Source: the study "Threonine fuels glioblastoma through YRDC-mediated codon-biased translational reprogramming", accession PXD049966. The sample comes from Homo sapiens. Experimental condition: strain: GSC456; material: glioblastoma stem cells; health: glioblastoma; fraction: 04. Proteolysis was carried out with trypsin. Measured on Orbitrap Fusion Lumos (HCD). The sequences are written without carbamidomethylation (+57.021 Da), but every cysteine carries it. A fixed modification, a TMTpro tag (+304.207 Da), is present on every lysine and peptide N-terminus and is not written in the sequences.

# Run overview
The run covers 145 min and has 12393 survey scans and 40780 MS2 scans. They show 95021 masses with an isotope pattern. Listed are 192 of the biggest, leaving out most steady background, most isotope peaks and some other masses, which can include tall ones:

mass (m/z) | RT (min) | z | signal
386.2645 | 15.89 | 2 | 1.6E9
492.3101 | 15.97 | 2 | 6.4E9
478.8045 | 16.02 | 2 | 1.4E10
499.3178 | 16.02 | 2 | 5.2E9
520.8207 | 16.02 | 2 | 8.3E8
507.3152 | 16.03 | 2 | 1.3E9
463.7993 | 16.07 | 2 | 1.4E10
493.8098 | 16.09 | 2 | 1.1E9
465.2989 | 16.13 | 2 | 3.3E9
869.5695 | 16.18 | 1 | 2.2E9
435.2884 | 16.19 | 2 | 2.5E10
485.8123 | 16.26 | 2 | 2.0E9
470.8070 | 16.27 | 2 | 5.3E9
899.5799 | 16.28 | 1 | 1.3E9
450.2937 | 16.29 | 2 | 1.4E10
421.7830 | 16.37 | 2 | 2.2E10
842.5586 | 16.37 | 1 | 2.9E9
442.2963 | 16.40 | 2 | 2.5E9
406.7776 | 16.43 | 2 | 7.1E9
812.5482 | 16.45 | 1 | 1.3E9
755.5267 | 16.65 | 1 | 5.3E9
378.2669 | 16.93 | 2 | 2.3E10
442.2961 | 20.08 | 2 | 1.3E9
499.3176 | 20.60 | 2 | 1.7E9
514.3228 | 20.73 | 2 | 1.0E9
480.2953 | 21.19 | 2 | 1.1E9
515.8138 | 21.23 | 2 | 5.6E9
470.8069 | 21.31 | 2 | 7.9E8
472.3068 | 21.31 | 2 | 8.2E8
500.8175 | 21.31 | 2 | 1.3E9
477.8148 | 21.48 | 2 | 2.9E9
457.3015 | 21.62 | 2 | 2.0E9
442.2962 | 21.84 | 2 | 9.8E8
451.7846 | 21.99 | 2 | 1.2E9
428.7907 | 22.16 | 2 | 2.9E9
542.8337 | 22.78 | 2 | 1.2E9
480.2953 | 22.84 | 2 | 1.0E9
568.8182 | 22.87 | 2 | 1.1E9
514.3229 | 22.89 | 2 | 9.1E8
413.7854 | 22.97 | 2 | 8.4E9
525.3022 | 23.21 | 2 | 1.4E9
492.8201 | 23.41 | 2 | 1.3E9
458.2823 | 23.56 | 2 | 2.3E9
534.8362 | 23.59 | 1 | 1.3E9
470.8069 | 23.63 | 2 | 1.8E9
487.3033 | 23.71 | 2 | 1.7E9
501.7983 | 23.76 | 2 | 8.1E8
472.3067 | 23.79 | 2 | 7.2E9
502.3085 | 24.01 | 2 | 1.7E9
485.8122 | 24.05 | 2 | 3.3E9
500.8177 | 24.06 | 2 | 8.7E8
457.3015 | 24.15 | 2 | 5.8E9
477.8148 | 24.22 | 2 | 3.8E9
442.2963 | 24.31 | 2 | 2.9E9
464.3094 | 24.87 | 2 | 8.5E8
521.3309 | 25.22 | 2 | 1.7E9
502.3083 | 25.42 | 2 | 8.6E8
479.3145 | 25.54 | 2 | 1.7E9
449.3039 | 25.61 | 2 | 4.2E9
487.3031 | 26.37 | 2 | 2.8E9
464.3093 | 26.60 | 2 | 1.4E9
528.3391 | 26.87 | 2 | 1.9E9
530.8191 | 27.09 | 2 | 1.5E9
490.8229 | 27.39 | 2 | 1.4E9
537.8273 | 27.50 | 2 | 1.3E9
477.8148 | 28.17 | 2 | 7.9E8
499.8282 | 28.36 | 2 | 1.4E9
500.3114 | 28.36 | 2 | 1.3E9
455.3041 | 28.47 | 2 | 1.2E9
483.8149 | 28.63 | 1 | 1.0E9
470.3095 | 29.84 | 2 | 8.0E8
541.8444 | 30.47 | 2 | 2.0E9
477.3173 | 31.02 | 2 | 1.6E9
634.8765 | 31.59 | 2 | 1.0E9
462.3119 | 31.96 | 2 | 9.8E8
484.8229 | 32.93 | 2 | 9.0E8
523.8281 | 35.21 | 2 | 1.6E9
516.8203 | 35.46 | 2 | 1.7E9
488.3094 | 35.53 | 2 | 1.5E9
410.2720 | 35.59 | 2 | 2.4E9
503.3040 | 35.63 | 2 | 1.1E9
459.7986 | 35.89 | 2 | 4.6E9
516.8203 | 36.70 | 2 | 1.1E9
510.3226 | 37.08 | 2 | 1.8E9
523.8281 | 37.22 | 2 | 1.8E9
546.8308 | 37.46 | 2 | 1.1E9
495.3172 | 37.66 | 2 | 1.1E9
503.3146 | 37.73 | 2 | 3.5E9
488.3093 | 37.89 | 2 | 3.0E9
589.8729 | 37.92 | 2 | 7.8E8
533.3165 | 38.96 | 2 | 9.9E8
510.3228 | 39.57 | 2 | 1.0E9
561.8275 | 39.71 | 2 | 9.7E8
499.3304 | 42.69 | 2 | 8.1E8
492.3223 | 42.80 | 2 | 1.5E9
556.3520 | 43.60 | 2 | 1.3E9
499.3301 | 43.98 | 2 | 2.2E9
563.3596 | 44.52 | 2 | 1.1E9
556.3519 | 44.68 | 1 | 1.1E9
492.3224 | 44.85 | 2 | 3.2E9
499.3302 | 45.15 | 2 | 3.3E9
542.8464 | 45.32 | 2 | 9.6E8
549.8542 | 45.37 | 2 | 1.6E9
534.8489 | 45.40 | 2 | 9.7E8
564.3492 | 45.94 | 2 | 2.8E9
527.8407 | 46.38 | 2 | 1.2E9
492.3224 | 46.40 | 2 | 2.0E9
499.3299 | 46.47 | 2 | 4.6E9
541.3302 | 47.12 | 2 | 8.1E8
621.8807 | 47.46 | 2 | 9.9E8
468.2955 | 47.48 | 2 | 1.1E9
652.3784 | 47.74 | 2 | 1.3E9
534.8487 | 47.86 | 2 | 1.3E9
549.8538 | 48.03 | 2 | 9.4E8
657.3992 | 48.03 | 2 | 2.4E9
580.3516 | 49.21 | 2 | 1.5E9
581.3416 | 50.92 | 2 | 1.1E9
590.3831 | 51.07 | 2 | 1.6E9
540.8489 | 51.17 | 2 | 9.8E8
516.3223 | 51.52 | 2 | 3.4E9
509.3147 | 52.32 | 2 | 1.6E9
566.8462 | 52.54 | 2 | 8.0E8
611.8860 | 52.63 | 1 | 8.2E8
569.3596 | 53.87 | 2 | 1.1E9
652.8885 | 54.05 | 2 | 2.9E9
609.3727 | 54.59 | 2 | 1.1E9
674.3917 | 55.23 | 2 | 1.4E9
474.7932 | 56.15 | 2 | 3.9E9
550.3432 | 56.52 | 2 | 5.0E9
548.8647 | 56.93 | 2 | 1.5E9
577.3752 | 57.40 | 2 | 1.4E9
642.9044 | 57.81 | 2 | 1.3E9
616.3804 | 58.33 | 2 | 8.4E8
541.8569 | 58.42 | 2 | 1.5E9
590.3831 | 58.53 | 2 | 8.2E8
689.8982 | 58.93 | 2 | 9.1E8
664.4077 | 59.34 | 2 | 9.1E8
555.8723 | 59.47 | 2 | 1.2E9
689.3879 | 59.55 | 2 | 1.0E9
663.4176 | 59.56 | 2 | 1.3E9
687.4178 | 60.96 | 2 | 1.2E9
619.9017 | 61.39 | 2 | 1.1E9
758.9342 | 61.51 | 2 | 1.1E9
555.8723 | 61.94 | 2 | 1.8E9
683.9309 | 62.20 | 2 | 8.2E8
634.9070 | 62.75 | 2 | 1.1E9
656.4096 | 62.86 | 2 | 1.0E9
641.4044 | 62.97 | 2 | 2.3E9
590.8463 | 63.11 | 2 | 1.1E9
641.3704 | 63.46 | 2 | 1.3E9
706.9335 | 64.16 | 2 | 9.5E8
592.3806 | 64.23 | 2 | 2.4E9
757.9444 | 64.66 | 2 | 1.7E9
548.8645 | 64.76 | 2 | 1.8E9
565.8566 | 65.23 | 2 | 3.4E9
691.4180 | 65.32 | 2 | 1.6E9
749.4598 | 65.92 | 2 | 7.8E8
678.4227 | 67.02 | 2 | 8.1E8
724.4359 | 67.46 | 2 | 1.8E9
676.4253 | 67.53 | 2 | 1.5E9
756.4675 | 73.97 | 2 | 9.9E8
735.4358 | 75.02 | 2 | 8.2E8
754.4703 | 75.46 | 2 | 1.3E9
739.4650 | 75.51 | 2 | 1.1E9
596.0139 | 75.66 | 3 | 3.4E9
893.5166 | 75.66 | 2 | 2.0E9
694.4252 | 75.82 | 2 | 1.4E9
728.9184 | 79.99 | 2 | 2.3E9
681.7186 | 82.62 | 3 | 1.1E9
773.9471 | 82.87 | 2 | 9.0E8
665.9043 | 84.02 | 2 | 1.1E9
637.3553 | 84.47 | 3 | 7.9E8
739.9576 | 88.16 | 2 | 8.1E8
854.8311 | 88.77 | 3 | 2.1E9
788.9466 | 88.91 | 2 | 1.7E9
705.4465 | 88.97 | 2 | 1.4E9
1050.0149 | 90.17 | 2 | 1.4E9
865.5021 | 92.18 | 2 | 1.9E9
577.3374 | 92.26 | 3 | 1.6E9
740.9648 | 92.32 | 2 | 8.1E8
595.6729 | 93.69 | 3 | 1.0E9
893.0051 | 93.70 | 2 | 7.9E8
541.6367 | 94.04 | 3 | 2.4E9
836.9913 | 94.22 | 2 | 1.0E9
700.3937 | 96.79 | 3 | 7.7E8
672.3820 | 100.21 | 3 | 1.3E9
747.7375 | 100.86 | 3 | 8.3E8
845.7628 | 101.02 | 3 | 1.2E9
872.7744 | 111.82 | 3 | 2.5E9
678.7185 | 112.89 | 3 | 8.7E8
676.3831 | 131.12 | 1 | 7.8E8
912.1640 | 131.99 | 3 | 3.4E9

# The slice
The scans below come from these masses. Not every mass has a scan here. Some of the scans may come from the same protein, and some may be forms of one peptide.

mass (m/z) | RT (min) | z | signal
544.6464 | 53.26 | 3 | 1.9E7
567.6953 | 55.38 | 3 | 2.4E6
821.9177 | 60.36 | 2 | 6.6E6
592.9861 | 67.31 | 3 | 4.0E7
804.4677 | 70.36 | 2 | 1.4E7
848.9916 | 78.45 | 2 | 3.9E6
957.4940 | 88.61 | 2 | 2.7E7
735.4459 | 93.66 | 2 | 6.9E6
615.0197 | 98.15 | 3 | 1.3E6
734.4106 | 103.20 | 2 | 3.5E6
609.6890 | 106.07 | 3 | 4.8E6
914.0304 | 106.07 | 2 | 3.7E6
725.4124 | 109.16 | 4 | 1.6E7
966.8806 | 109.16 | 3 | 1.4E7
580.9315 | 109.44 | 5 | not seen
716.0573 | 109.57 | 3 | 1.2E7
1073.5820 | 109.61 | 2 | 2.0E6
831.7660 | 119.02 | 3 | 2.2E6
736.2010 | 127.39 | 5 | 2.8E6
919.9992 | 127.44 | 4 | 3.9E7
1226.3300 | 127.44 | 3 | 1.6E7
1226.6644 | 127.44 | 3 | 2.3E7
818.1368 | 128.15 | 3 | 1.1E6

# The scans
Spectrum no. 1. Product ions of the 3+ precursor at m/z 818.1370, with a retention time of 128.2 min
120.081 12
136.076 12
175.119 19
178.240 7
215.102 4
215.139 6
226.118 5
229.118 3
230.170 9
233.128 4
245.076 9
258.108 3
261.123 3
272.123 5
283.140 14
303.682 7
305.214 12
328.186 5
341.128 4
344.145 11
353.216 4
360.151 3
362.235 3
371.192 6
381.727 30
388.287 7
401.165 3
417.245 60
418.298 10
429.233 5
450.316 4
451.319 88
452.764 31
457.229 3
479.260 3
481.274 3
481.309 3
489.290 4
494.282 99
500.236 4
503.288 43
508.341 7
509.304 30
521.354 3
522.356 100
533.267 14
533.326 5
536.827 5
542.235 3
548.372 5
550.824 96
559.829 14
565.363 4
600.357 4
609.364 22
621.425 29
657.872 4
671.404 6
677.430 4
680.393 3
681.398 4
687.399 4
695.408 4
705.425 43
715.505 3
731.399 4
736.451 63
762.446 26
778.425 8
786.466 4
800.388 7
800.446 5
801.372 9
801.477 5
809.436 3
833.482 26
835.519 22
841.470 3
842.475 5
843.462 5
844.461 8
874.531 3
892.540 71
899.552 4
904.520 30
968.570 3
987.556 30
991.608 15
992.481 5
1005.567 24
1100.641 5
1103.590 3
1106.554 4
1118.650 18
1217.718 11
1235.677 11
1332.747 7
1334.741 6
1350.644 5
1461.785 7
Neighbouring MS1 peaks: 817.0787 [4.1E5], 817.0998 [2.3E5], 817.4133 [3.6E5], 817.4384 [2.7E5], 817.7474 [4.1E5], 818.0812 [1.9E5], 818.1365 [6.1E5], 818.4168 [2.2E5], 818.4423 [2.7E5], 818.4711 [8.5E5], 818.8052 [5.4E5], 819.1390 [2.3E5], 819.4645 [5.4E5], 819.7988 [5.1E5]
Fragment ions:
  451.319 y1+
  522.356 y2+
  621.425 y3+
  736.451 y4+
  835.519 y5+
  892.540 y6+
  991.608 y7+
  1235.677 y9+
  1334.741 y10+
  362.235 b1+
  509.304 b2+
  705.425 b4+
  762.446 b5+
  833.482 b6+
  904.520 b7+
  1005.567 b8+
  1118.650 b9+
  1217.718 b10+
  1332.747 b11+
  1461.785 b12+
  874.531 y6-H2O+
  987.556 b8-H2O+
  1100.641 b9-H2O+
  481.309 a2+
  677.430 a4+
  215.102 internal-VD
  215.139 internal-TL
  229.118 internal-EV
  245.076 internal-DE
  272.123 internal-GVD
  328.186 internal-LVD
  344.145 internal-VDE
  371.192 internal-VGVD
  401.165 internal-DEVG
  429.233 internal-TLVD
  457.229 internal-LVDE
  120.081 F immonium
  305.214 whole tag
Ranking:
1. GFPVGAATLVDEVGVDVAK - 0.99
From: Trifunctional enzyme subunit alpha, mitochondrial (HADHA, P40939)

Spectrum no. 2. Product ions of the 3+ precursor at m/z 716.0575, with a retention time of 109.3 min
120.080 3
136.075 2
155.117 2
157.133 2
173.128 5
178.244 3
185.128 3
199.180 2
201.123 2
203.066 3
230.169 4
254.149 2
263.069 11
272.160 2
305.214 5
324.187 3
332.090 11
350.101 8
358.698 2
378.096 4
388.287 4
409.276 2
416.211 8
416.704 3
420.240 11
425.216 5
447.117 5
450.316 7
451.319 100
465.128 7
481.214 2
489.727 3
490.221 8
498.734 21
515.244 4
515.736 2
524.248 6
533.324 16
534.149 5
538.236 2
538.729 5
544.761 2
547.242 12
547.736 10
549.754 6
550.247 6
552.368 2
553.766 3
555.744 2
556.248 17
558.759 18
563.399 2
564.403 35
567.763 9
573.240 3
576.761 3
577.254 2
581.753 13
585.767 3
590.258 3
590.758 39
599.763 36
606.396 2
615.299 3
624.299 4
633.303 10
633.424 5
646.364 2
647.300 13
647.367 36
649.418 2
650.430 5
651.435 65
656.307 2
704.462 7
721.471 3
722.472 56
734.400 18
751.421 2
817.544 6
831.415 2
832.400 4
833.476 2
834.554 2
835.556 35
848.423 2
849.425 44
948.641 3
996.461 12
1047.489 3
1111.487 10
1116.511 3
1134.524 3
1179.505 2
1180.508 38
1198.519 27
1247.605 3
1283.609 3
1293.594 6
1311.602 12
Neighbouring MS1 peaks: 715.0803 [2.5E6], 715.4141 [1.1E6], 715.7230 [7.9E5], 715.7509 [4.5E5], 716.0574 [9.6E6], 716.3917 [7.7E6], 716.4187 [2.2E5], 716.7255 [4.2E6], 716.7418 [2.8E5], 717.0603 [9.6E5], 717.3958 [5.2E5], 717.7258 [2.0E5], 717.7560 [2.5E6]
Fragment ions:
  451.319 y1+
  564.403 y2+
  651.435 y3+
  722.472 y4+
  835.556 y5+
  948.641 y6+
  420.240 b1+
  533.324 b2+
  647.367 b3+
  734.400 b4+
  849.425 b5+
  996.461 b6+
  1111.487 b7+
  1198.519 b8+
  1311.602 b9+
  633.424 y3-H2O+
  704.462 y4-H2O+
  817.544 y5-H2O+
  409.276 y5-H2O++
  831.415 b5-H2O+
  832.400 b5-NH3+
  1047.489 b7-CH4SO+
  1134.524 b8-CH4SO+
  1180.508 b8-H2O+
  1247.605 b9-CH4SO+
  1293.594 b9-H2O+
  1283.609 a9+
  157.133 internal-LA-CO
  173.128 internal-SI-CO
  185.128 internal-LA
  201.123 internal-SI
  203.066 internal-SD
  254.149 internal-LAS-H2O
  263.069 internal-DM[+15.9949]
  272.160 internal-LAS
  332.090 internal-SDM[+15.9949]-H2O
  350.101 internal-SDM[+15.9949]
  378.096 internal-DM[+15.9949]D
  465.128 internal-SDM[+15.9949]D
  305.214 whole tag
Ranking:
1. DLNSDM[+15.9949]DSILASLK - 0.99
From: Trifunctional enzyme subunit alpha, mitochondrial (HADHA, P40939)

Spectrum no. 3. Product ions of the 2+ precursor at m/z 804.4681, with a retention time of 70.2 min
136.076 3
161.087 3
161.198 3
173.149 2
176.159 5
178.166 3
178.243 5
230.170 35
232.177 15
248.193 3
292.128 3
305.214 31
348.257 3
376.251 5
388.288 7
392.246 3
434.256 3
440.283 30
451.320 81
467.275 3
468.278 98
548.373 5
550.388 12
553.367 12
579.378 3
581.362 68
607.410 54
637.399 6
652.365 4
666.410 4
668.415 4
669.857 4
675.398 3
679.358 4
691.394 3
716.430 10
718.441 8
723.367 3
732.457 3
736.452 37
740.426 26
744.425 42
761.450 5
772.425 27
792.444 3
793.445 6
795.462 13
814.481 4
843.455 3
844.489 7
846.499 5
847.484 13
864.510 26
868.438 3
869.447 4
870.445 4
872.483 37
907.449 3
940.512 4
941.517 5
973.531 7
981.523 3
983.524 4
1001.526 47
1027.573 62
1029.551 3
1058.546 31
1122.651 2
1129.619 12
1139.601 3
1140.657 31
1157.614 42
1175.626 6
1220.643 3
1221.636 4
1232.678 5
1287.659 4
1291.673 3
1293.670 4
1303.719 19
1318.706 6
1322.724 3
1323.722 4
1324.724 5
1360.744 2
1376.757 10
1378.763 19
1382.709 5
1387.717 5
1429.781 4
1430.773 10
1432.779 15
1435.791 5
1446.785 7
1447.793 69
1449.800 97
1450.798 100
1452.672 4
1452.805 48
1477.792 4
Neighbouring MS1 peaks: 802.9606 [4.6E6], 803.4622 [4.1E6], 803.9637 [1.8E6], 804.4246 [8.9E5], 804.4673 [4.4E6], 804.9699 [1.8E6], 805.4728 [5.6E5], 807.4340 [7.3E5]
Fragment ions:
  451.320 y1+
  550.388 y2+
  607.410 y3+
  736.452 y4+
  864.510 y5+
  1027.573 y6+
  1140.657 y7+
  468.278 b1+
  581.362 b2+
  744.425 b3+
  872.483 b4+
  1001.526 b5+
  1058.546 b6+
  1157.614 b7+
  718.441 y4-H2O+
  846.499 y5-H2O+
  847.484 y5-NH3+
  1122.651 y7-H2O+
  983.524 b5-H2O+
  1139.601 b7-H2O+
  440.283 a1+
  553.367 a2+
  716.430 a3+
  844.489 a4+
  973.531 a5+
  1129.619 a7+
  795.462 prec-H2O++
  292.128 internal-YQ
  136.076 Y immonium
  305.214 whole tag
Ranking:
1. YIYQEGVK - 0.99
From: Trifunctional enzyme subunit alpha, mitochondrial (HADHA, P40939)

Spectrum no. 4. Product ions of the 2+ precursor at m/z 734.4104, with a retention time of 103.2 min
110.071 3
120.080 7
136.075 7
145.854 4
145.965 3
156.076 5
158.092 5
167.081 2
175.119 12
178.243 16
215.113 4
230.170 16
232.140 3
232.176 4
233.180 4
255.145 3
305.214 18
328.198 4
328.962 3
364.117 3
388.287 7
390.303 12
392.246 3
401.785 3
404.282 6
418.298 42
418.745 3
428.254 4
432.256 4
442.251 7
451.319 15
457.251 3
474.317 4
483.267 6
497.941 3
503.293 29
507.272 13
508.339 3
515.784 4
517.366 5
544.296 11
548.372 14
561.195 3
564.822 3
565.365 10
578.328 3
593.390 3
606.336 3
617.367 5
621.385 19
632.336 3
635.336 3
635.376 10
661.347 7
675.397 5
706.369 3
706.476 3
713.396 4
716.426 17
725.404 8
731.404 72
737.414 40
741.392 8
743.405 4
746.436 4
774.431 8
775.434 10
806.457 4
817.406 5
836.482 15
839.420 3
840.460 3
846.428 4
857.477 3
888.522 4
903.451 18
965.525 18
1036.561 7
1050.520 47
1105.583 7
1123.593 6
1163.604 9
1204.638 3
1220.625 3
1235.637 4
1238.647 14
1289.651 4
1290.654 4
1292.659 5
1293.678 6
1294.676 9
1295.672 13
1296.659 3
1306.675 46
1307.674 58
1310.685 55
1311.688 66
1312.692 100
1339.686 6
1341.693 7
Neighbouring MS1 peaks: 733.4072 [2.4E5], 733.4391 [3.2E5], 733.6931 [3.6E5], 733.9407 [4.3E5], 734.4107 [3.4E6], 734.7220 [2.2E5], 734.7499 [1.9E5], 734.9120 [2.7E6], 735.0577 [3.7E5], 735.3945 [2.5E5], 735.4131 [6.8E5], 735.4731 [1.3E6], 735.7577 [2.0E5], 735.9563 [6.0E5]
Fragment ions:
  175.119 y1+
  232.140 y2+
  432.256 y4+
  503.293 y5+
  632.336 y6+
  731.404 y7+
  846.428 y8+
  903.451 y9+
  1050.520 y10+
  418.298 b1+
  565.365 b2+
  737.414 b4+
  836.482 b5+
  965.525 b6+
  1036.561 b7+
  1123.593 b8+
  158.092 y1-NH3+
  215.113 y2-NH3+
  328.198 y3-NH3+
  713.396 y7-H2O+
  1105.583 b8-H2O+
  390.303 a1+
  725.404 prec-H2O++
  120.080 F immonium
  305.214 whole tag
Ranking:
1. LFGDVEASLGR - 0.99
From: Conserved oligomeric Golgi complex subunit 8 (COG8, Q96MW5)

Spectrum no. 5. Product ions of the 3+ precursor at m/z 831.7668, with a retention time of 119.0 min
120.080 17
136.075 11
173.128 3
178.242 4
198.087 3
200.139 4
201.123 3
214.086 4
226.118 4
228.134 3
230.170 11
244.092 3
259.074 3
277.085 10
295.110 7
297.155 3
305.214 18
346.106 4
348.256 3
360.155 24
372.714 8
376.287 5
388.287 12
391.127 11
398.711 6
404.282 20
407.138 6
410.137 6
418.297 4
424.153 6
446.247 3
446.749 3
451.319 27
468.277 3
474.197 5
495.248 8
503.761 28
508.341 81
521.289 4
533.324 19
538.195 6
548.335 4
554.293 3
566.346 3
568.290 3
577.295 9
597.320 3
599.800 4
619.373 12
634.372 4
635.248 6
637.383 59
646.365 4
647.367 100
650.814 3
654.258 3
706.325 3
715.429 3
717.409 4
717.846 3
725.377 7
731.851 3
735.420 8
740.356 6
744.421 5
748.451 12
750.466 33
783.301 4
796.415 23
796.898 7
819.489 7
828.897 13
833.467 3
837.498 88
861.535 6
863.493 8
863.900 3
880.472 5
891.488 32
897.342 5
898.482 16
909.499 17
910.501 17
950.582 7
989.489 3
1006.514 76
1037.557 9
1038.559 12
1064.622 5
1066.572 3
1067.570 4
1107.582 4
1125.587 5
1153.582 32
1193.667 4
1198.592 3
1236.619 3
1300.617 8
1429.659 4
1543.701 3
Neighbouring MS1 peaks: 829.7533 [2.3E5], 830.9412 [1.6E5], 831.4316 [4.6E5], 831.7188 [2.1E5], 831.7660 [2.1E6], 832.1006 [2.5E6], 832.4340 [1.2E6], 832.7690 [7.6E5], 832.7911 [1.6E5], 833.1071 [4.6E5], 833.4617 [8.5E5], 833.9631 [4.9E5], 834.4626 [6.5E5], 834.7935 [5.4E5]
Fragment ions:
  451.319 y1+
  508.341 y2+
  637.383 y3+
  750.466 y4+
  837.498 y5+
  950.582 y6+
  1064.622 y7+
  1193.667 y8+
  404.282 b1+
  533.324 b2+
  647.367 b3+
  744.421 b4+
  891.488 b5+
  1006.514 b6+
  1153.582 b7+
  1300.617 b8+
  1429.659 b9+
  1543.701 b10+
  819.489 y5-H2O+
  989.489 b6-NH3+
  1236.619 b8-CH4SO+
  376.287 a1+
  619.373 a3+
  863.493 a5+
  1125.587 a7+
  173.128 internal-IS-CO
  200.139 internal-NI-CO
  201.123 internal-IS
  228.134 internal-NI
  244.092 internal-EN
  259.074 internal-M[+15.9949]E-H2O
  277.085 internal-M[+15.9949]E
  295.110 internal-FM[+15.9949]
  360.155 internal-PFD
  391.127 internal-M[+15.9949]EN
  410.137 internal-DFM[+15.9949]
  424.153 internal-FM[+15.9949]E
  474.197 internal-NPFD
  538.195 internal-FM[+15.9949]EN
  654.258 internal-PFDFM[+15.9949]
  783.301 internal-PFDFM[+15.9949]E
  120.080 F immonium
  305.214 whole tag
Ranking:
1. VENPFDFM[+15.9949]ENISLEGK - 0.99
From: Ribonucleoside-diphosphate reductase subunit M2 (RRM2, P31350)

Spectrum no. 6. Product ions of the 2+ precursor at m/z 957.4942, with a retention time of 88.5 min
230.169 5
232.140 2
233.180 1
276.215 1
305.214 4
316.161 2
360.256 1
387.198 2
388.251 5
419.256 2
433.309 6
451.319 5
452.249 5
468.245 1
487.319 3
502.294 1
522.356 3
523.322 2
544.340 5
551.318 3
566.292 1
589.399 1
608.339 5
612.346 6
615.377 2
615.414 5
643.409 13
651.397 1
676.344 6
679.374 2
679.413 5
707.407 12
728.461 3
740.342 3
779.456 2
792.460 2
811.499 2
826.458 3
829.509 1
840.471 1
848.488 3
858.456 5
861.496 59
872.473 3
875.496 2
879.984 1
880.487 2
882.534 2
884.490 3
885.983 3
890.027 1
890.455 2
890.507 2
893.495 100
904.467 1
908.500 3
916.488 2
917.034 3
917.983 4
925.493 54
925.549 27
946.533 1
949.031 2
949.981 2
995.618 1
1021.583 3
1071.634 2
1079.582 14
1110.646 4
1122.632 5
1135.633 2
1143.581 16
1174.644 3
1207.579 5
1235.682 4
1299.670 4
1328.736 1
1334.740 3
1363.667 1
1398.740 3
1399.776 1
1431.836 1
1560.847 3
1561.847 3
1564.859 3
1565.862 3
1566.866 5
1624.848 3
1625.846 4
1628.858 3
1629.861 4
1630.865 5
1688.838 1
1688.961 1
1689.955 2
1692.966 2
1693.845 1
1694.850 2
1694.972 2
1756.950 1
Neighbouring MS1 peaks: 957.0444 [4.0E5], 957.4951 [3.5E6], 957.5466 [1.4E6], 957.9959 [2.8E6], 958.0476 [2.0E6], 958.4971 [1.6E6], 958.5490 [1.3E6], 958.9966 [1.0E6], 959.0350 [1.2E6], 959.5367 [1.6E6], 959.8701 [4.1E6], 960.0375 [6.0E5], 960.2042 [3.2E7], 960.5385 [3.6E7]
Fragment ions:
  232.140 y2+
  740.342 y6+
  1207.579 y11+
  1363.667 y13+
  452.249 b1+
  551.318 b2+
  608.339 b3+
  707.407 b4+
  875.496 b6+
  946.533 b7+
  1174.644 b9+
  316.161 y3-NH3+
  487.319 b2-CH4SO+
  544.340 b3-CH4SO+
  643.409 b4-CH4SO+
  811.499 b6-CH4SO+
  882.534 b7-CH4SO+
  995.618 b8-CH4SO+
  1110.646 b9-CH4SO+
  523.322 a2+
  679.413 a4+
  925.493 prec-CH4SO++
  305.214 whole tag
Ranking:
1. M[+15.9949]VGVPAALDM[+31.9898]MLTGR - 0.20
2. M[+15.9949]VGVPAALDMM[+31.9898]LTGR - 0.20
These differ only in where the modification sits.
From: Trifunctional enzyme subunit alpha, mitochondrial (HADHA, P40939), if the peptide is right

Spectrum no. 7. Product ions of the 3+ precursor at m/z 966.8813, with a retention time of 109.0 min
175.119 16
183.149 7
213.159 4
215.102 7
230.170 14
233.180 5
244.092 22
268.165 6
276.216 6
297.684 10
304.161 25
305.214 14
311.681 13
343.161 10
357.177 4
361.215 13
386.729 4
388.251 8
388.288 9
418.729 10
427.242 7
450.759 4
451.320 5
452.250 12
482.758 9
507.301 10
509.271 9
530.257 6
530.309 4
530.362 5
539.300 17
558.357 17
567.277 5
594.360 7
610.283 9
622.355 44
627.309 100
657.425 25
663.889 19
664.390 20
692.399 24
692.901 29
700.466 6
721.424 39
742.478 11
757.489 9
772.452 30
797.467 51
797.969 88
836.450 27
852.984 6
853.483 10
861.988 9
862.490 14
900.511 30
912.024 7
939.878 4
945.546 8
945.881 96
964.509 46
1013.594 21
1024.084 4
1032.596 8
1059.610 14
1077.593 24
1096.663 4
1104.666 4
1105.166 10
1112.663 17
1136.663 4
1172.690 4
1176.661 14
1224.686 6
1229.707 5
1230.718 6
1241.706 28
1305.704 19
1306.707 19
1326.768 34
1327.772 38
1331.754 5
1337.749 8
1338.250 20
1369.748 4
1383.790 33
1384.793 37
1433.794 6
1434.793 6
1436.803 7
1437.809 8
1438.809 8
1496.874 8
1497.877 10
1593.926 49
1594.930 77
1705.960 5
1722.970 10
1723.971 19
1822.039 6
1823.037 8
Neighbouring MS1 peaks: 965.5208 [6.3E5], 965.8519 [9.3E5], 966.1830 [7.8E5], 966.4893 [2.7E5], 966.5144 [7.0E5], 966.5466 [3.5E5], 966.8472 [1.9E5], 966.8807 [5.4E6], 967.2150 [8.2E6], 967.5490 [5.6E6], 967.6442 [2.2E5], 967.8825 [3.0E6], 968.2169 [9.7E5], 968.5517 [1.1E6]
Fragment ions:
  175.119 y1+
  304.161 y2+
  530.257 y4+
  627.309 y5+
  1059.610 y6+
  530.309 y6++
  1172.690 y7+
  1229.707 y8+
  1326.768 y9+
  663.889 y9++
  1383.790 y10+
  692.399 y10++
  1496.874 y11+
  1593.926 y12+
  797.467 y12++
  1722.970 y13+
  861.988 y13++
  1822.039 y14+
  452.250 b1+
  509.271 b2+
  622.355 b3+
  721.424 b4+
  836.450 b5+
  964.509 b6+
  1077.593 b7+
  1176.661 b8+
  1305.704 b9+
  1136.663 b16++
  610.283 y5-NH3+
  852.984 y13-H2O++
  853.483 y13-NH3++
  558.357 b3-CH4SO+
  657.425 b4-CH4SO+
  772.452 b5-CH4SO+
  900.511 b6-CH4SO+
  1013.594 b7-CH4SO+
  1112.663 b8-CH4SO+
  1241.706 b9-CH4SO+
  594.360 a3+
  945.546 prec-CH4SO+++
  213.159 internal-LV
  215.102 internal-VD
  244.092 internal-DQ
  268.165 internal-PLG
  343.161 internal-VDQ
  357.177 internal-DQL
  530.362 internal-KP
  700.466 internal-PGLK
  305.214 whole tag
  664.390 y9++ isotope
  692.901 y10++ isotope
  797.969 y12++ isotope
  862.490 y13++ isotope
  1230.718 y8+ isotope
  1306.707 b9+ isotope
  1327.772 y9+ isotope
  1384.793 y10+ isotope
  1497.877 y11+ isotope
  1594.930 y12+ isotope
  1723.971 y13+ isotope
  1823.037 y14+ isotope
Ranking:
1. M[+15.9949]GLVDQLVEPLGPGLKPPEER - 0.99
From: Trifunctional enzyme subunit alpha, mitochondrial (HADHA, P40939)

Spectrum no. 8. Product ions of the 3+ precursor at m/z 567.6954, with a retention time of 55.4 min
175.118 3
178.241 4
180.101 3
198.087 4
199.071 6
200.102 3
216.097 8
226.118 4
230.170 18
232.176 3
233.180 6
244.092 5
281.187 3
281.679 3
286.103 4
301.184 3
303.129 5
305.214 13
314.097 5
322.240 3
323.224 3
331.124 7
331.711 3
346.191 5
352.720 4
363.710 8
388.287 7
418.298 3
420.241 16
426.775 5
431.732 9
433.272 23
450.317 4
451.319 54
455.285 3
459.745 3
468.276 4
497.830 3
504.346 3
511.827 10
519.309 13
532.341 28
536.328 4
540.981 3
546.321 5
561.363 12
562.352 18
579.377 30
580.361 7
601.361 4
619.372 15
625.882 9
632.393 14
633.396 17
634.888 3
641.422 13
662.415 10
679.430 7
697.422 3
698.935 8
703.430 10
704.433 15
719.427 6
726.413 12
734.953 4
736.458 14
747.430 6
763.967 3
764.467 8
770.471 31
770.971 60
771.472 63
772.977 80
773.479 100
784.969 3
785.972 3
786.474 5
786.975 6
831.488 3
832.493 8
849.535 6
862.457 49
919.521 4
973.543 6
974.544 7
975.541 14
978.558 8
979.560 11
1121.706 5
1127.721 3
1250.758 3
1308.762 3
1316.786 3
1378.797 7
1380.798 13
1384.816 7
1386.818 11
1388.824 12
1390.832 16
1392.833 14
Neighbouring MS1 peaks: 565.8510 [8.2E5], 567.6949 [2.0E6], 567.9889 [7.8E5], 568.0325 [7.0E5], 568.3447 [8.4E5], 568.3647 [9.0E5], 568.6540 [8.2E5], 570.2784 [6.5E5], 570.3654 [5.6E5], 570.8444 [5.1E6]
Fragment ions:
  451.319 y1+
  580.361 y2+
  679.430 y3+
  849.535 y5+
  641.422 y6++
  420.241 b1+
  426.775 b2++
  455.285 b3++
  511.827 b4++
  1121.706 b5+
  561.363 b5++
  1250.758 b6+
  625.882 b6++
  562.352 y2-H2O+
  281.679 y2-H2O++
  305.214 whole tag
Ranking:
1. DKGLVEK - 0.99
From: Trifunctional enzyme subunit alpha, mitochondrial (HADHA, P40939)
Further peaks fit a co-eluting peptide: QVSQDLM[+15.9949]QK/3 at m/z 567.65, with b2+ 532.341, y2+ 579.377, b3+ 619.372, y3+ 726.413, b4+ 747.430, b5+ 862.457, b6+ 975.541

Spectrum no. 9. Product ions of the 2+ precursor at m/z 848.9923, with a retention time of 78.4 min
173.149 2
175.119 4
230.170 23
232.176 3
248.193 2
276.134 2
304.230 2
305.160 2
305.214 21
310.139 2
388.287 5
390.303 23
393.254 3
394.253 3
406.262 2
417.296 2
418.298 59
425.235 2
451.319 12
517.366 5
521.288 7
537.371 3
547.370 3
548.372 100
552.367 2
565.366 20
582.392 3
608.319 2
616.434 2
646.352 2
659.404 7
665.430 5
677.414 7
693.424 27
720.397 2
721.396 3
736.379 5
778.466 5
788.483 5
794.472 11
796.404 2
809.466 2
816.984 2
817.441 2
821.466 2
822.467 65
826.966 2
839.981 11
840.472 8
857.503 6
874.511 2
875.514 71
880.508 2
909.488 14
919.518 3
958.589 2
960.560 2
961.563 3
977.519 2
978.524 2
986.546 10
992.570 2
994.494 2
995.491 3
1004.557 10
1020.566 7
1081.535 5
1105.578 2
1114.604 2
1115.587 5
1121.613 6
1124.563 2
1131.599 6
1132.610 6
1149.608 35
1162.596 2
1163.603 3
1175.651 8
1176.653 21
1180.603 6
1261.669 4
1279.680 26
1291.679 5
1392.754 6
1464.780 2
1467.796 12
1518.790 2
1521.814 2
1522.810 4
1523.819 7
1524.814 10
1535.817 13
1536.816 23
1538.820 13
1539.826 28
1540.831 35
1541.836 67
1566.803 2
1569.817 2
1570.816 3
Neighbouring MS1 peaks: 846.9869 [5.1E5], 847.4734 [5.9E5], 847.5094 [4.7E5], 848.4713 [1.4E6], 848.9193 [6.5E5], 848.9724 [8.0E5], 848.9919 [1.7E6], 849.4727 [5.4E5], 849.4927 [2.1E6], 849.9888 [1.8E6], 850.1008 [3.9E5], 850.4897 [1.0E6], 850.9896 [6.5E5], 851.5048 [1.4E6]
Fragment ions:
  451.319 y1+
  548.372 y2+
  677.414 y3+
  778.466 y4+
  875.514 y5+
  1004.557 y6+
  1132.610 y7+
  1279.680 y8+
  418.298 b1+
  565.366 b2+
  693.424 b3+
  822.467 b4+
  919.518 b5+
  1020.566 b6+
  1149.608 b7+
  659.404 y3-H2O+
  857.503 y5-H2O+
  986.546 y6-H2O+
  1114.604 y7-H2O+
  1115.587 y7-NH3+
  1261.669 y8-H2O+
  1131.599 b7-H2O+
  390.303 a1+
  537.371 a2+
  665.430 a3+
  794.472 a4+
  992.570 a6+
  1121.613 a7+
  839.981 prec-H2O++
  840.472 prec-NH3++
  276.134 internal-FQ
  305.214 whole tag
Ranking:
1. IFQEPTEPK - 0.99
From: Ribonucleoside-diphosphate reductase subunit M2 (RRM2, P31350)

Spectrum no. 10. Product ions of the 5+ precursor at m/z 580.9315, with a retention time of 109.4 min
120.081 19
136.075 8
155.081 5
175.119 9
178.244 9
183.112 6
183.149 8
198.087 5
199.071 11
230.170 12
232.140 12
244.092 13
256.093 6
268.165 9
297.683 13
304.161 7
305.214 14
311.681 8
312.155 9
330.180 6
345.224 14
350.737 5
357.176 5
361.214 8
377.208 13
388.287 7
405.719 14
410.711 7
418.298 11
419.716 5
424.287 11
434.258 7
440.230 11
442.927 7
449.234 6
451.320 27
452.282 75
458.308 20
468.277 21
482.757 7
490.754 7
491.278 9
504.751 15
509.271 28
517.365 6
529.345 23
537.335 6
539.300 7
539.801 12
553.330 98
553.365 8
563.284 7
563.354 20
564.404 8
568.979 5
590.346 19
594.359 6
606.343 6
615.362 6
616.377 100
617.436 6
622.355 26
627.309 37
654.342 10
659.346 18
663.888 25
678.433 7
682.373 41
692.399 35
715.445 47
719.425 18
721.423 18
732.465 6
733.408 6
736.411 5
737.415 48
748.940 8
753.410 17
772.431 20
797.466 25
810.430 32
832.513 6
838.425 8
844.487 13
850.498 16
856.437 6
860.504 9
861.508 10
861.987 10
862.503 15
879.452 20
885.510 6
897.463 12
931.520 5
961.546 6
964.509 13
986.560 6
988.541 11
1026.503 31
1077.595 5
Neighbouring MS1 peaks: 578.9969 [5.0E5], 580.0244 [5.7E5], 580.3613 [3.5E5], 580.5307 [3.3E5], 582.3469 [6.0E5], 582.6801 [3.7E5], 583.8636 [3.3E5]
Fragment ions:
  175.119 y1+
  304.161 y2+
  627.309 y5+
  615.362 y8++
  663.888 y9++
  442.927 y9+++
  692.399 y10++
  748.940 y11++
  797.466 y12++
  861.987 y13++
  509.271 b2+
  622.355 b3+
  721.423 b4+
  964.509 b6+
  1077.595 b7+
  594.359 a3+
  305.214 whole tag
Ranking:
1. M[+15.9949]GLVDQLVEPLGPGLKPPEER via the M+2 peak - 0.99
From: Trifunctional enzyme subunit alpha, mitochondrial (HADHA, P40939)

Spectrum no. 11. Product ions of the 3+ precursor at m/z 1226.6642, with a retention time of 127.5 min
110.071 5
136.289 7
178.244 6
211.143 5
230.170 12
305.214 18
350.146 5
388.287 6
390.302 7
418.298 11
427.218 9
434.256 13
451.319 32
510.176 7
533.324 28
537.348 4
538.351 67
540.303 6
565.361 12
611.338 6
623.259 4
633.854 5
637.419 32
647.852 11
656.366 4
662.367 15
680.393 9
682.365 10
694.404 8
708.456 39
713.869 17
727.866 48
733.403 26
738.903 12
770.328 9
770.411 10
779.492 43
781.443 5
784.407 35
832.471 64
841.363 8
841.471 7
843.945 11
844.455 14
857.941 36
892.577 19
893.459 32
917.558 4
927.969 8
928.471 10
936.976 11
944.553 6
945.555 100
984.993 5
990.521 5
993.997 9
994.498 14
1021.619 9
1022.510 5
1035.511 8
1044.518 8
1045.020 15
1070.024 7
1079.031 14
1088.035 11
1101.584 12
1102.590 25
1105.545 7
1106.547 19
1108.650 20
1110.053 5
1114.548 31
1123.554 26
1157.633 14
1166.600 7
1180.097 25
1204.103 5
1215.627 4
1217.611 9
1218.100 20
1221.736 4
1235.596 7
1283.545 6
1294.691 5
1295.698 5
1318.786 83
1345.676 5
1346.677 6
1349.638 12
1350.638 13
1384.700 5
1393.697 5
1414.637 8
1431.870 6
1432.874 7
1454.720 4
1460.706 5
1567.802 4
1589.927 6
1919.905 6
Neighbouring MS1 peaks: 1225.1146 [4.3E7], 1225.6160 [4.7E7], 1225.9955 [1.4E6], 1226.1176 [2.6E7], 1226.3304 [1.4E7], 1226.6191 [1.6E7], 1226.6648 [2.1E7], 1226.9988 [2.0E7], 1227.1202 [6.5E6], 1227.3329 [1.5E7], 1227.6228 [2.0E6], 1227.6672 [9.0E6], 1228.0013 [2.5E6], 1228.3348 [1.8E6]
Fragment ions:
  451.319 y1+
  538.351 y2+
  637.419 y3+
  708.456 y4+
  779.492 y5+
  892.577 y6+
  1021.619 y7+
  1108.650 y8+
  1221.736 y9+
  1318.786 y10+
  1431.870 y11+
  1589.927 y13+
  434.256 b1+
  533.324 b2+
  662.367 b3+
  733.403 b4+
  832.471 b5+
  945.555 b6+
  1157.633 b8+
  1294.691 b9+
  647.852 b9++
  1454.720 b10+
  727.866 b10++
  1567.802 b11+
  784.407 b11++
  857.941 b12++
  893.459 b13++
  936.976 b14++
  993.997 b15++
  1044.518 b16++
  1088.035 b17++
  1123.554 b18++
  1180.097 b19++
  927.969 b14-H2O++
  984.993 b15-H2O++
  1035.511 b16-H2O++
  1079.031 b17-H2O++
  1114.548 b18-H2O++
  1384.700 b23-NH3++
  917.558 a6+
  211.143 internal-IP
  350.146 internal-PDH
  427.218 internal-PISE
  510.176 internal-PDHC
  540.303 internal-PISEI
  611.338 internal-PISEIA
  623.259 internal-PDHCI
  770.328 internal-PDHCIF
  110.071 H immonium
  305.214 whole tag
  928.471 b14-H2O++ isotope
  994.498 b15++ isotope
  1045.020 b16++ isotope
  1295.698 b9+ isotope
  1432.874 y11+ isotope
Ranking:
1. EVEAVIPDHCIFASNTSALPISEIAAVSK via the M+1 peak - 0.99
From: Trifunctional enzyme subunit alpha, mitochondrial (HADHA, P40939)

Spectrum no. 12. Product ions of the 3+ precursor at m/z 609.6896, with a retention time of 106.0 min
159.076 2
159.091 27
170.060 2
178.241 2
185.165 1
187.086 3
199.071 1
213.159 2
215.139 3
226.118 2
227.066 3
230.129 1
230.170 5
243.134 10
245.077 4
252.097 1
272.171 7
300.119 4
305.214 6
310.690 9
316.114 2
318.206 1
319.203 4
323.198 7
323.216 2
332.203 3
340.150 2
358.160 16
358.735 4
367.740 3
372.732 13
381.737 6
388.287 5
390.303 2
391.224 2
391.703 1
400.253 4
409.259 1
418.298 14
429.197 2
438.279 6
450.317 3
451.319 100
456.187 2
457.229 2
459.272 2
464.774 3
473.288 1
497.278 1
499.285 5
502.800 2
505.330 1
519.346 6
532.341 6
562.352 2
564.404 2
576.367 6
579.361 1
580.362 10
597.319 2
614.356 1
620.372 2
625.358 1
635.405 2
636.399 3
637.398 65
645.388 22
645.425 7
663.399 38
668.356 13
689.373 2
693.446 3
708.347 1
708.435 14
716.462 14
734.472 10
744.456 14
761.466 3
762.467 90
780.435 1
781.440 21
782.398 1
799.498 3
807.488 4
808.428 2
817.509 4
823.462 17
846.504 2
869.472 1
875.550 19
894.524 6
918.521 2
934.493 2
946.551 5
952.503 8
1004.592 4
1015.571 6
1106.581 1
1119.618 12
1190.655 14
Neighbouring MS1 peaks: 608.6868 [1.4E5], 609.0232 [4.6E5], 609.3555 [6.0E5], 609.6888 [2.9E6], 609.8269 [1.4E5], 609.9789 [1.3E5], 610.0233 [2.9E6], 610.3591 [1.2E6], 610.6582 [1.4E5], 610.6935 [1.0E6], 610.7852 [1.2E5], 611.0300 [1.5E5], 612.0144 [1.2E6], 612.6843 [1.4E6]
Fragment ions:
  451.319 y1+
  637.398 y2+
  319.203 y2++
  708.435 y3+
  823.462 y4+
  952.503 y5+
  418.298 b1+
  519.346 b2+
  576.367 b3+
  663.399 b4+
  762.467 b5+
  875.550 b6+
  1004.592 b7+
  1119.618 b8+
  1190.655 b9+
  620.372 y2-NH3+
  310.690 y2-NH3++
  934.493 y5-H2O+
  645.388 b4-H2O+
  744.456 b5-H2O+
  390.303 a1+
  635.405 a4+
  734.472 a5+
  159.076 internal-TG
  185.165 internal-VL-CO
  213.159 internal-VL
  215.139 internal-LE-CO
  227.066 internal-ED-H2O
  243.134 internal-LE
  245.077 internal-ED
  316.114 internal-EDA
  340.150 internal-LED-H2O
  358.160 internal-LED
  429.197 internal-LEDA
  457.229 internal-VLED
  159.091 W immonium
  305.214 whole tag
Ranking:
1. LTGSVLEDAWK - 0.99
From: Polyadenylate-binding protein-interacting protein 1 (PAIP1, Q9H074)

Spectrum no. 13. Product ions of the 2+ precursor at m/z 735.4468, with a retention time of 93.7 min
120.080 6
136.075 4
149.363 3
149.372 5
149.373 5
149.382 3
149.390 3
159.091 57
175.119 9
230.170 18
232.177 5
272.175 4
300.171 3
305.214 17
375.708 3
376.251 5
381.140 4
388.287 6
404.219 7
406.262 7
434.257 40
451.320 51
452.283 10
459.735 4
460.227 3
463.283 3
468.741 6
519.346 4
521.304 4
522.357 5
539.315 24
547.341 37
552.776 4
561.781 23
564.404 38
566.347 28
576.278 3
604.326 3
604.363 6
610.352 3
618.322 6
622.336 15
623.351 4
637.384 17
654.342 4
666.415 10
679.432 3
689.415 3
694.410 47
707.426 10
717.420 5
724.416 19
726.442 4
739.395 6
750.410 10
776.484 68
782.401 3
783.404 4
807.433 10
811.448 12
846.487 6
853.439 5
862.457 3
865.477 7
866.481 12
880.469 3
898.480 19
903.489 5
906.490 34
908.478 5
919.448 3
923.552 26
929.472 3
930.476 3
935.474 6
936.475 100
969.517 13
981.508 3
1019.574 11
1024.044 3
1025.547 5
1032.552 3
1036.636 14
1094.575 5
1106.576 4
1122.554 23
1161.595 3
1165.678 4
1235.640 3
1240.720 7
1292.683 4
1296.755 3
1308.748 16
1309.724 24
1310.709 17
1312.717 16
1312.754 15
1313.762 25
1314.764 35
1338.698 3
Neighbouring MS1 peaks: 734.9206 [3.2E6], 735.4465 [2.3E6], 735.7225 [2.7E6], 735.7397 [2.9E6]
Fragment ions:
  451.320 y1+
  564.404 y2+
  679.432 y3+
  776.484 y4+
  923.552 y5+
  1036.636 y6+
  434.257 b1+
  547.341 b2+
  694.410 b3+
  906.490 b5+
  1019.574 b6+
  406.262 a1+
  519.346 a2+
  666.415 a3+
  726.442 prec-H2O++
  120.080 F immonium
  305.214 whole tag
Ranking:
1. EIFPDIK - 0.99
From: DNA-binding protein RFX5 (RFX5, P48382)
Further peaks fit a co-eluting peptide: TM[+15.9949]TQFLEQGEATLSVAR/3 at m/z 734.72, with y1+ 175.119, b3+ 654.342, b4+ 782.401, y9+ 903.489, b5+ 929.472

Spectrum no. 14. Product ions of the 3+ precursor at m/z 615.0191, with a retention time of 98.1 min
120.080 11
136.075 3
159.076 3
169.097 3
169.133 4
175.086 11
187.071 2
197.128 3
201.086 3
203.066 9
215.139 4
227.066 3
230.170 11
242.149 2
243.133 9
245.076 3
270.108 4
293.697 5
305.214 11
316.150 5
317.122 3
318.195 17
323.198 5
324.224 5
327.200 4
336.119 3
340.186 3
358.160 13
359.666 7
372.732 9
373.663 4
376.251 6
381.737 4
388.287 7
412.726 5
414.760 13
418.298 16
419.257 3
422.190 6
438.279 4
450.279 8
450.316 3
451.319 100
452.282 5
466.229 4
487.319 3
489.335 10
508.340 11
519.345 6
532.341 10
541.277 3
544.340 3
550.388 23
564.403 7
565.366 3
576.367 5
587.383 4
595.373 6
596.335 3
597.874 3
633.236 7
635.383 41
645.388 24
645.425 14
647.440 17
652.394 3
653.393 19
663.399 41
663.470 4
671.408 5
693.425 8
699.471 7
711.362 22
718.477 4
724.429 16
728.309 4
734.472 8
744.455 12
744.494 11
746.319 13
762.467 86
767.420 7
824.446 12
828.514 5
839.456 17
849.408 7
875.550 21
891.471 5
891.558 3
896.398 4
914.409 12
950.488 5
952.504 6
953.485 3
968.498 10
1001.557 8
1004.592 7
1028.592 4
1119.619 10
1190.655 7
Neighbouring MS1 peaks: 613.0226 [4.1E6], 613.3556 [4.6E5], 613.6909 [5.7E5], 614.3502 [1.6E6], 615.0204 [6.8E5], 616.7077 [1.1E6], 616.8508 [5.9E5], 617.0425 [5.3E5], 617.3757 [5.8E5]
Compared with scan 12, this peptide measures about 15.99 Da heavier. The peaks in common include scan 12's b3+, b4+, b5+, b6+, b7+, b8+, b9+ and y1+. Moved by the same mass, divided by the ion's charge: that scan's y2+ to 653.393, y2++ to 327.200, y3+ to 724.429, y4+ to 839.456, y5+ to 968.498.
Fragment ions:
  451.319 y1+
  653.393 y2+
  327.200 y2++
  724.429 y3+
  839.456 y4+
  968.498 y5+
  418.298 b1+
  519.345 b2+
  576.367 b3+
  663.399 b4+
  762.467 b5+
  875.550 b6+
  1004.592 b7+
  1119.619 b8+
  1190.655 b9+
  635.383 y2-H2O+
  950.488 y5-H2O+
  645.388 b4-H2O+
  744.455 b5-H2O+
  734.472 a5+
  159.076 internal-TG
  187.071 internal-DA
  215.139 internal-LE-CO
  227.066 internal-ED-H2O
  243.133 internal-LE
  245.076 internal-ED
  358.160 internal-LED
  305.214 whole tag
Ranking:
1. LTGSVLEDAW[+15.9949]K - 0.90
From: Polyadenylate-binding protein-interacting protein 1 (PAIP1, Q9H074)

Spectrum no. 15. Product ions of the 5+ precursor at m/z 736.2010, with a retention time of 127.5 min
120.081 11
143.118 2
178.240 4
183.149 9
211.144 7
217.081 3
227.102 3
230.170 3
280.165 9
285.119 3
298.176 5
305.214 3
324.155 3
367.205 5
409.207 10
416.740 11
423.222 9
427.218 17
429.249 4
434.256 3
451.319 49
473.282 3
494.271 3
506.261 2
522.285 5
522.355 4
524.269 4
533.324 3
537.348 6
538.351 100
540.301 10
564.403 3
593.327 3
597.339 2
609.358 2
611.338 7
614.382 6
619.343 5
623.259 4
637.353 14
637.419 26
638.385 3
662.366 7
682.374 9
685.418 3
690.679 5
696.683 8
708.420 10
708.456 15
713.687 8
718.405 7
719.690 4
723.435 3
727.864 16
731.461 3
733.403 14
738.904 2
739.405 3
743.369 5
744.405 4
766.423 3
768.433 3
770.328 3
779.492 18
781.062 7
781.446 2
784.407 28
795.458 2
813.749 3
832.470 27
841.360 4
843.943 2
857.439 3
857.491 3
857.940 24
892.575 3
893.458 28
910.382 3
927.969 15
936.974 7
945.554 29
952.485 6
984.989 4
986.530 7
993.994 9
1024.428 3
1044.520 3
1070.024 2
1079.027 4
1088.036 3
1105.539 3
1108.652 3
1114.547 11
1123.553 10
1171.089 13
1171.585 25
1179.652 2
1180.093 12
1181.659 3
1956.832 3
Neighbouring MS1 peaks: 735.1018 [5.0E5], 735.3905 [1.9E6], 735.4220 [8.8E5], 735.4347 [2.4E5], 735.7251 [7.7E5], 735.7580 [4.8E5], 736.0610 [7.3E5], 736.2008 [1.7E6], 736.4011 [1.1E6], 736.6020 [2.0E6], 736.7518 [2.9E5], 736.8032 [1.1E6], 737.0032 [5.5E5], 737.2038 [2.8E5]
Fragment ions:
  451.319 y1+
  538.351 y2+
  637.419 y3+
  708.456 y4+
  779.492 y5+
  892.575 y6+
  1108.652 y8+
  434.256 b1+
  533.324 b2+
  662.366 b3+
  733.403 b4+
  832.470 b5+
  945.554 b6+
  727.864 b10++
  784.407 b11++
  857.940 b12++
  893.458 b13++
  936.974 b14++
  993.994 b15++
  1044.520 b16++
  1088.036 b17++
  1123.553 b18++
  1180.093 b19++
  927.969 b14-H2O++
  984.989 b15-H2O++
  1079.027 b17-H2O++
  1114.547 b18-H2O++
  1171.089 b19-H2O++
  1171.585 b19-NH3++
  183.149 internal-IP-CO
  211.144 internal-IP
  217.081 internal-SE
  280.165 internal-PIS-H2O
  298.176 internal-PIS
  427.218 internal-PISE
  540.301 internal-PISEI
  611.338 internal-PISEIA
  623.259 internal-PDHCI
  770.328 internal-PDHCIF
  120.081 F immonium
  305.214 whole tag
Ranking:
1. EVEAVIPDHCIFASNTSALPISEIAAVSK - 0.99
From: Trifunctional enzyme subunit alpha, mitochondrial (HADHA, P40939)

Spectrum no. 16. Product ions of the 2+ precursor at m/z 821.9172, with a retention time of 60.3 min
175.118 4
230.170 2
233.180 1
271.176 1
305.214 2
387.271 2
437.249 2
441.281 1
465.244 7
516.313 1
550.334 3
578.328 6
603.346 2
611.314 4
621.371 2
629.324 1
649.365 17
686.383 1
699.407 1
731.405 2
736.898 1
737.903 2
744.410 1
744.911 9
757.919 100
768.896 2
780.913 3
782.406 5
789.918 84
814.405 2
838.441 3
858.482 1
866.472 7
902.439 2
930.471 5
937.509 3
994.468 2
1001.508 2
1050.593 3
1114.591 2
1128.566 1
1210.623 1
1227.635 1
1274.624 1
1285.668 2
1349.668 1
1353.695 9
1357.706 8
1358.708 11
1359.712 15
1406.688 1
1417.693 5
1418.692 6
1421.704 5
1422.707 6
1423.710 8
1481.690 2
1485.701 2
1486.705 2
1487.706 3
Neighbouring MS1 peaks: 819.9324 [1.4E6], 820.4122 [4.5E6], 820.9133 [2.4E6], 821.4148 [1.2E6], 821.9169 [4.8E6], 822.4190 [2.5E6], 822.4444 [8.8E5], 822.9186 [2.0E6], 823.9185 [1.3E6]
Fragment ions:
  175.118 y1+
  387.271 y3+
  516.313 y4+
  603.346 y5+
  994.468 y8+
  465.244 b1+
  578.328 b2+
  649.365 b3+
  271.176 y2-NH3+
  686.383 y6-CH4SO+
  930.471 y8-CH4SO+
  1001.508 y9-CH4SO+
  1114.591 y10-CH4SO+
  437.249 a1+
  550.334 a2+
  621.371 a3+
  789.918 prec-CH4SO++
  305.214 whole tag
Ranking:
1. CLAPM[+15.9949]M[+15.9949]SEVIR - 0.90
From: Trifunctional enzyme subunit alpha, mitochondrial (HADHA, P40939)

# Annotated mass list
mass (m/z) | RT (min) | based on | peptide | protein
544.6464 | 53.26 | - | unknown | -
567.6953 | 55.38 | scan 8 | DKGLVEK | HADHA
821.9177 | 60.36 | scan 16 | CLAPM[+15.9949]M[+15.9949]SEVIR | HADHA
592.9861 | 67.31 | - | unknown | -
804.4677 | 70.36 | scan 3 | YIYQEGVK | HADHA
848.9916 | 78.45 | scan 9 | IFQEPTEPK | RRM2
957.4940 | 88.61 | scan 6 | M[+15.9949]VGVPAALDM[+31.9898]MLTGR (only a guess) | HADHA, if the peptide is right
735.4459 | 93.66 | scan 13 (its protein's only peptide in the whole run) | EIFPDIK | RFX5 (rests on one peptide)
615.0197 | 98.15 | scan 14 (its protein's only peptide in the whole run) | LTGSVLEDAW[+15.9949]K | PAIP1 (rests on one peptide)
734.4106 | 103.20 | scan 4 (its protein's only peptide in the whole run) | LFGDVEASLGR | COG8 (rests on one peptide)
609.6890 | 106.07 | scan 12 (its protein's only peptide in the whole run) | LTGSVLEDAWK | PAIP1 (rests on one peptide)
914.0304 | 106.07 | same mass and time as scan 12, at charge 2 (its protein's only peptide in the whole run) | LTGSVLEDAWK | PAIP1 (rests on one peptide)
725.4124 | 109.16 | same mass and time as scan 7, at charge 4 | M[+15.9949]GLVDQLVEPLGPGLKPPEER | HADHA
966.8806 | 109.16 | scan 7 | M[+15.9949]GLVDQLVEPLGPGLKPPEER | HADHA
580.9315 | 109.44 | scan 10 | M[+15.9949]GLVDQLVEPLGPGLKPPEER via the M+2 peak | HADHA
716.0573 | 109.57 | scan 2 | DLNSDM[+15.9949]DSILASLK | HADHA
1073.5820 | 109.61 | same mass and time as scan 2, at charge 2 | DLNSDM[+15.9949]DSILASLK | HADHA
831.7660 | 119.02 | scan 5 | VENPFDFM[+15.9949]ENISLEGK | RRM2
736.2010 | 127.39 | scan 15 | EVEAVIPDHCIFASNTSALPISEIAAVSK | HADHA
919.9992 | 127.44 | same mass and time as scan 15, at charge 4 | EVEAVIPDHCIFASNTSALPISEIAAVSK | HADHA
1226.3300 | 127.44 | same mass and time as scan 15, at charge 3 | EVEAVIPDHCIFASNTSALPISEIAAVSK | HADHA
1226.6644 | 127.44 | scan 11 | EVEAVIPDHCIFASNTSALPISEIAAVSK via the M+1 peak | HADHA
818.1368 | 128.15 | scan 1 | GFPVGAATLVDEVGVDVAK | HADHA

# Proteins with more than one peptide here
- Scans 1, 2, 3, 7, 8, 10, 11, 15 and 16: 7 peptides of Trifunctional enzyme subunit alpha, mitochondrial (HADHA, P40939). These scans cover residues 215-235, 261-267, 461-489, 550-560, 579-597, 637-644 and 647-660 of its 763 residues. Scan 6 may belong here too.
- Scans 5 and 9: 2 peptides of Ribonucleoside-diphosphate reductase subunit M2 (RRM2, P31350). These scans cover residues 51-59 and 343-358 of its 389 residues.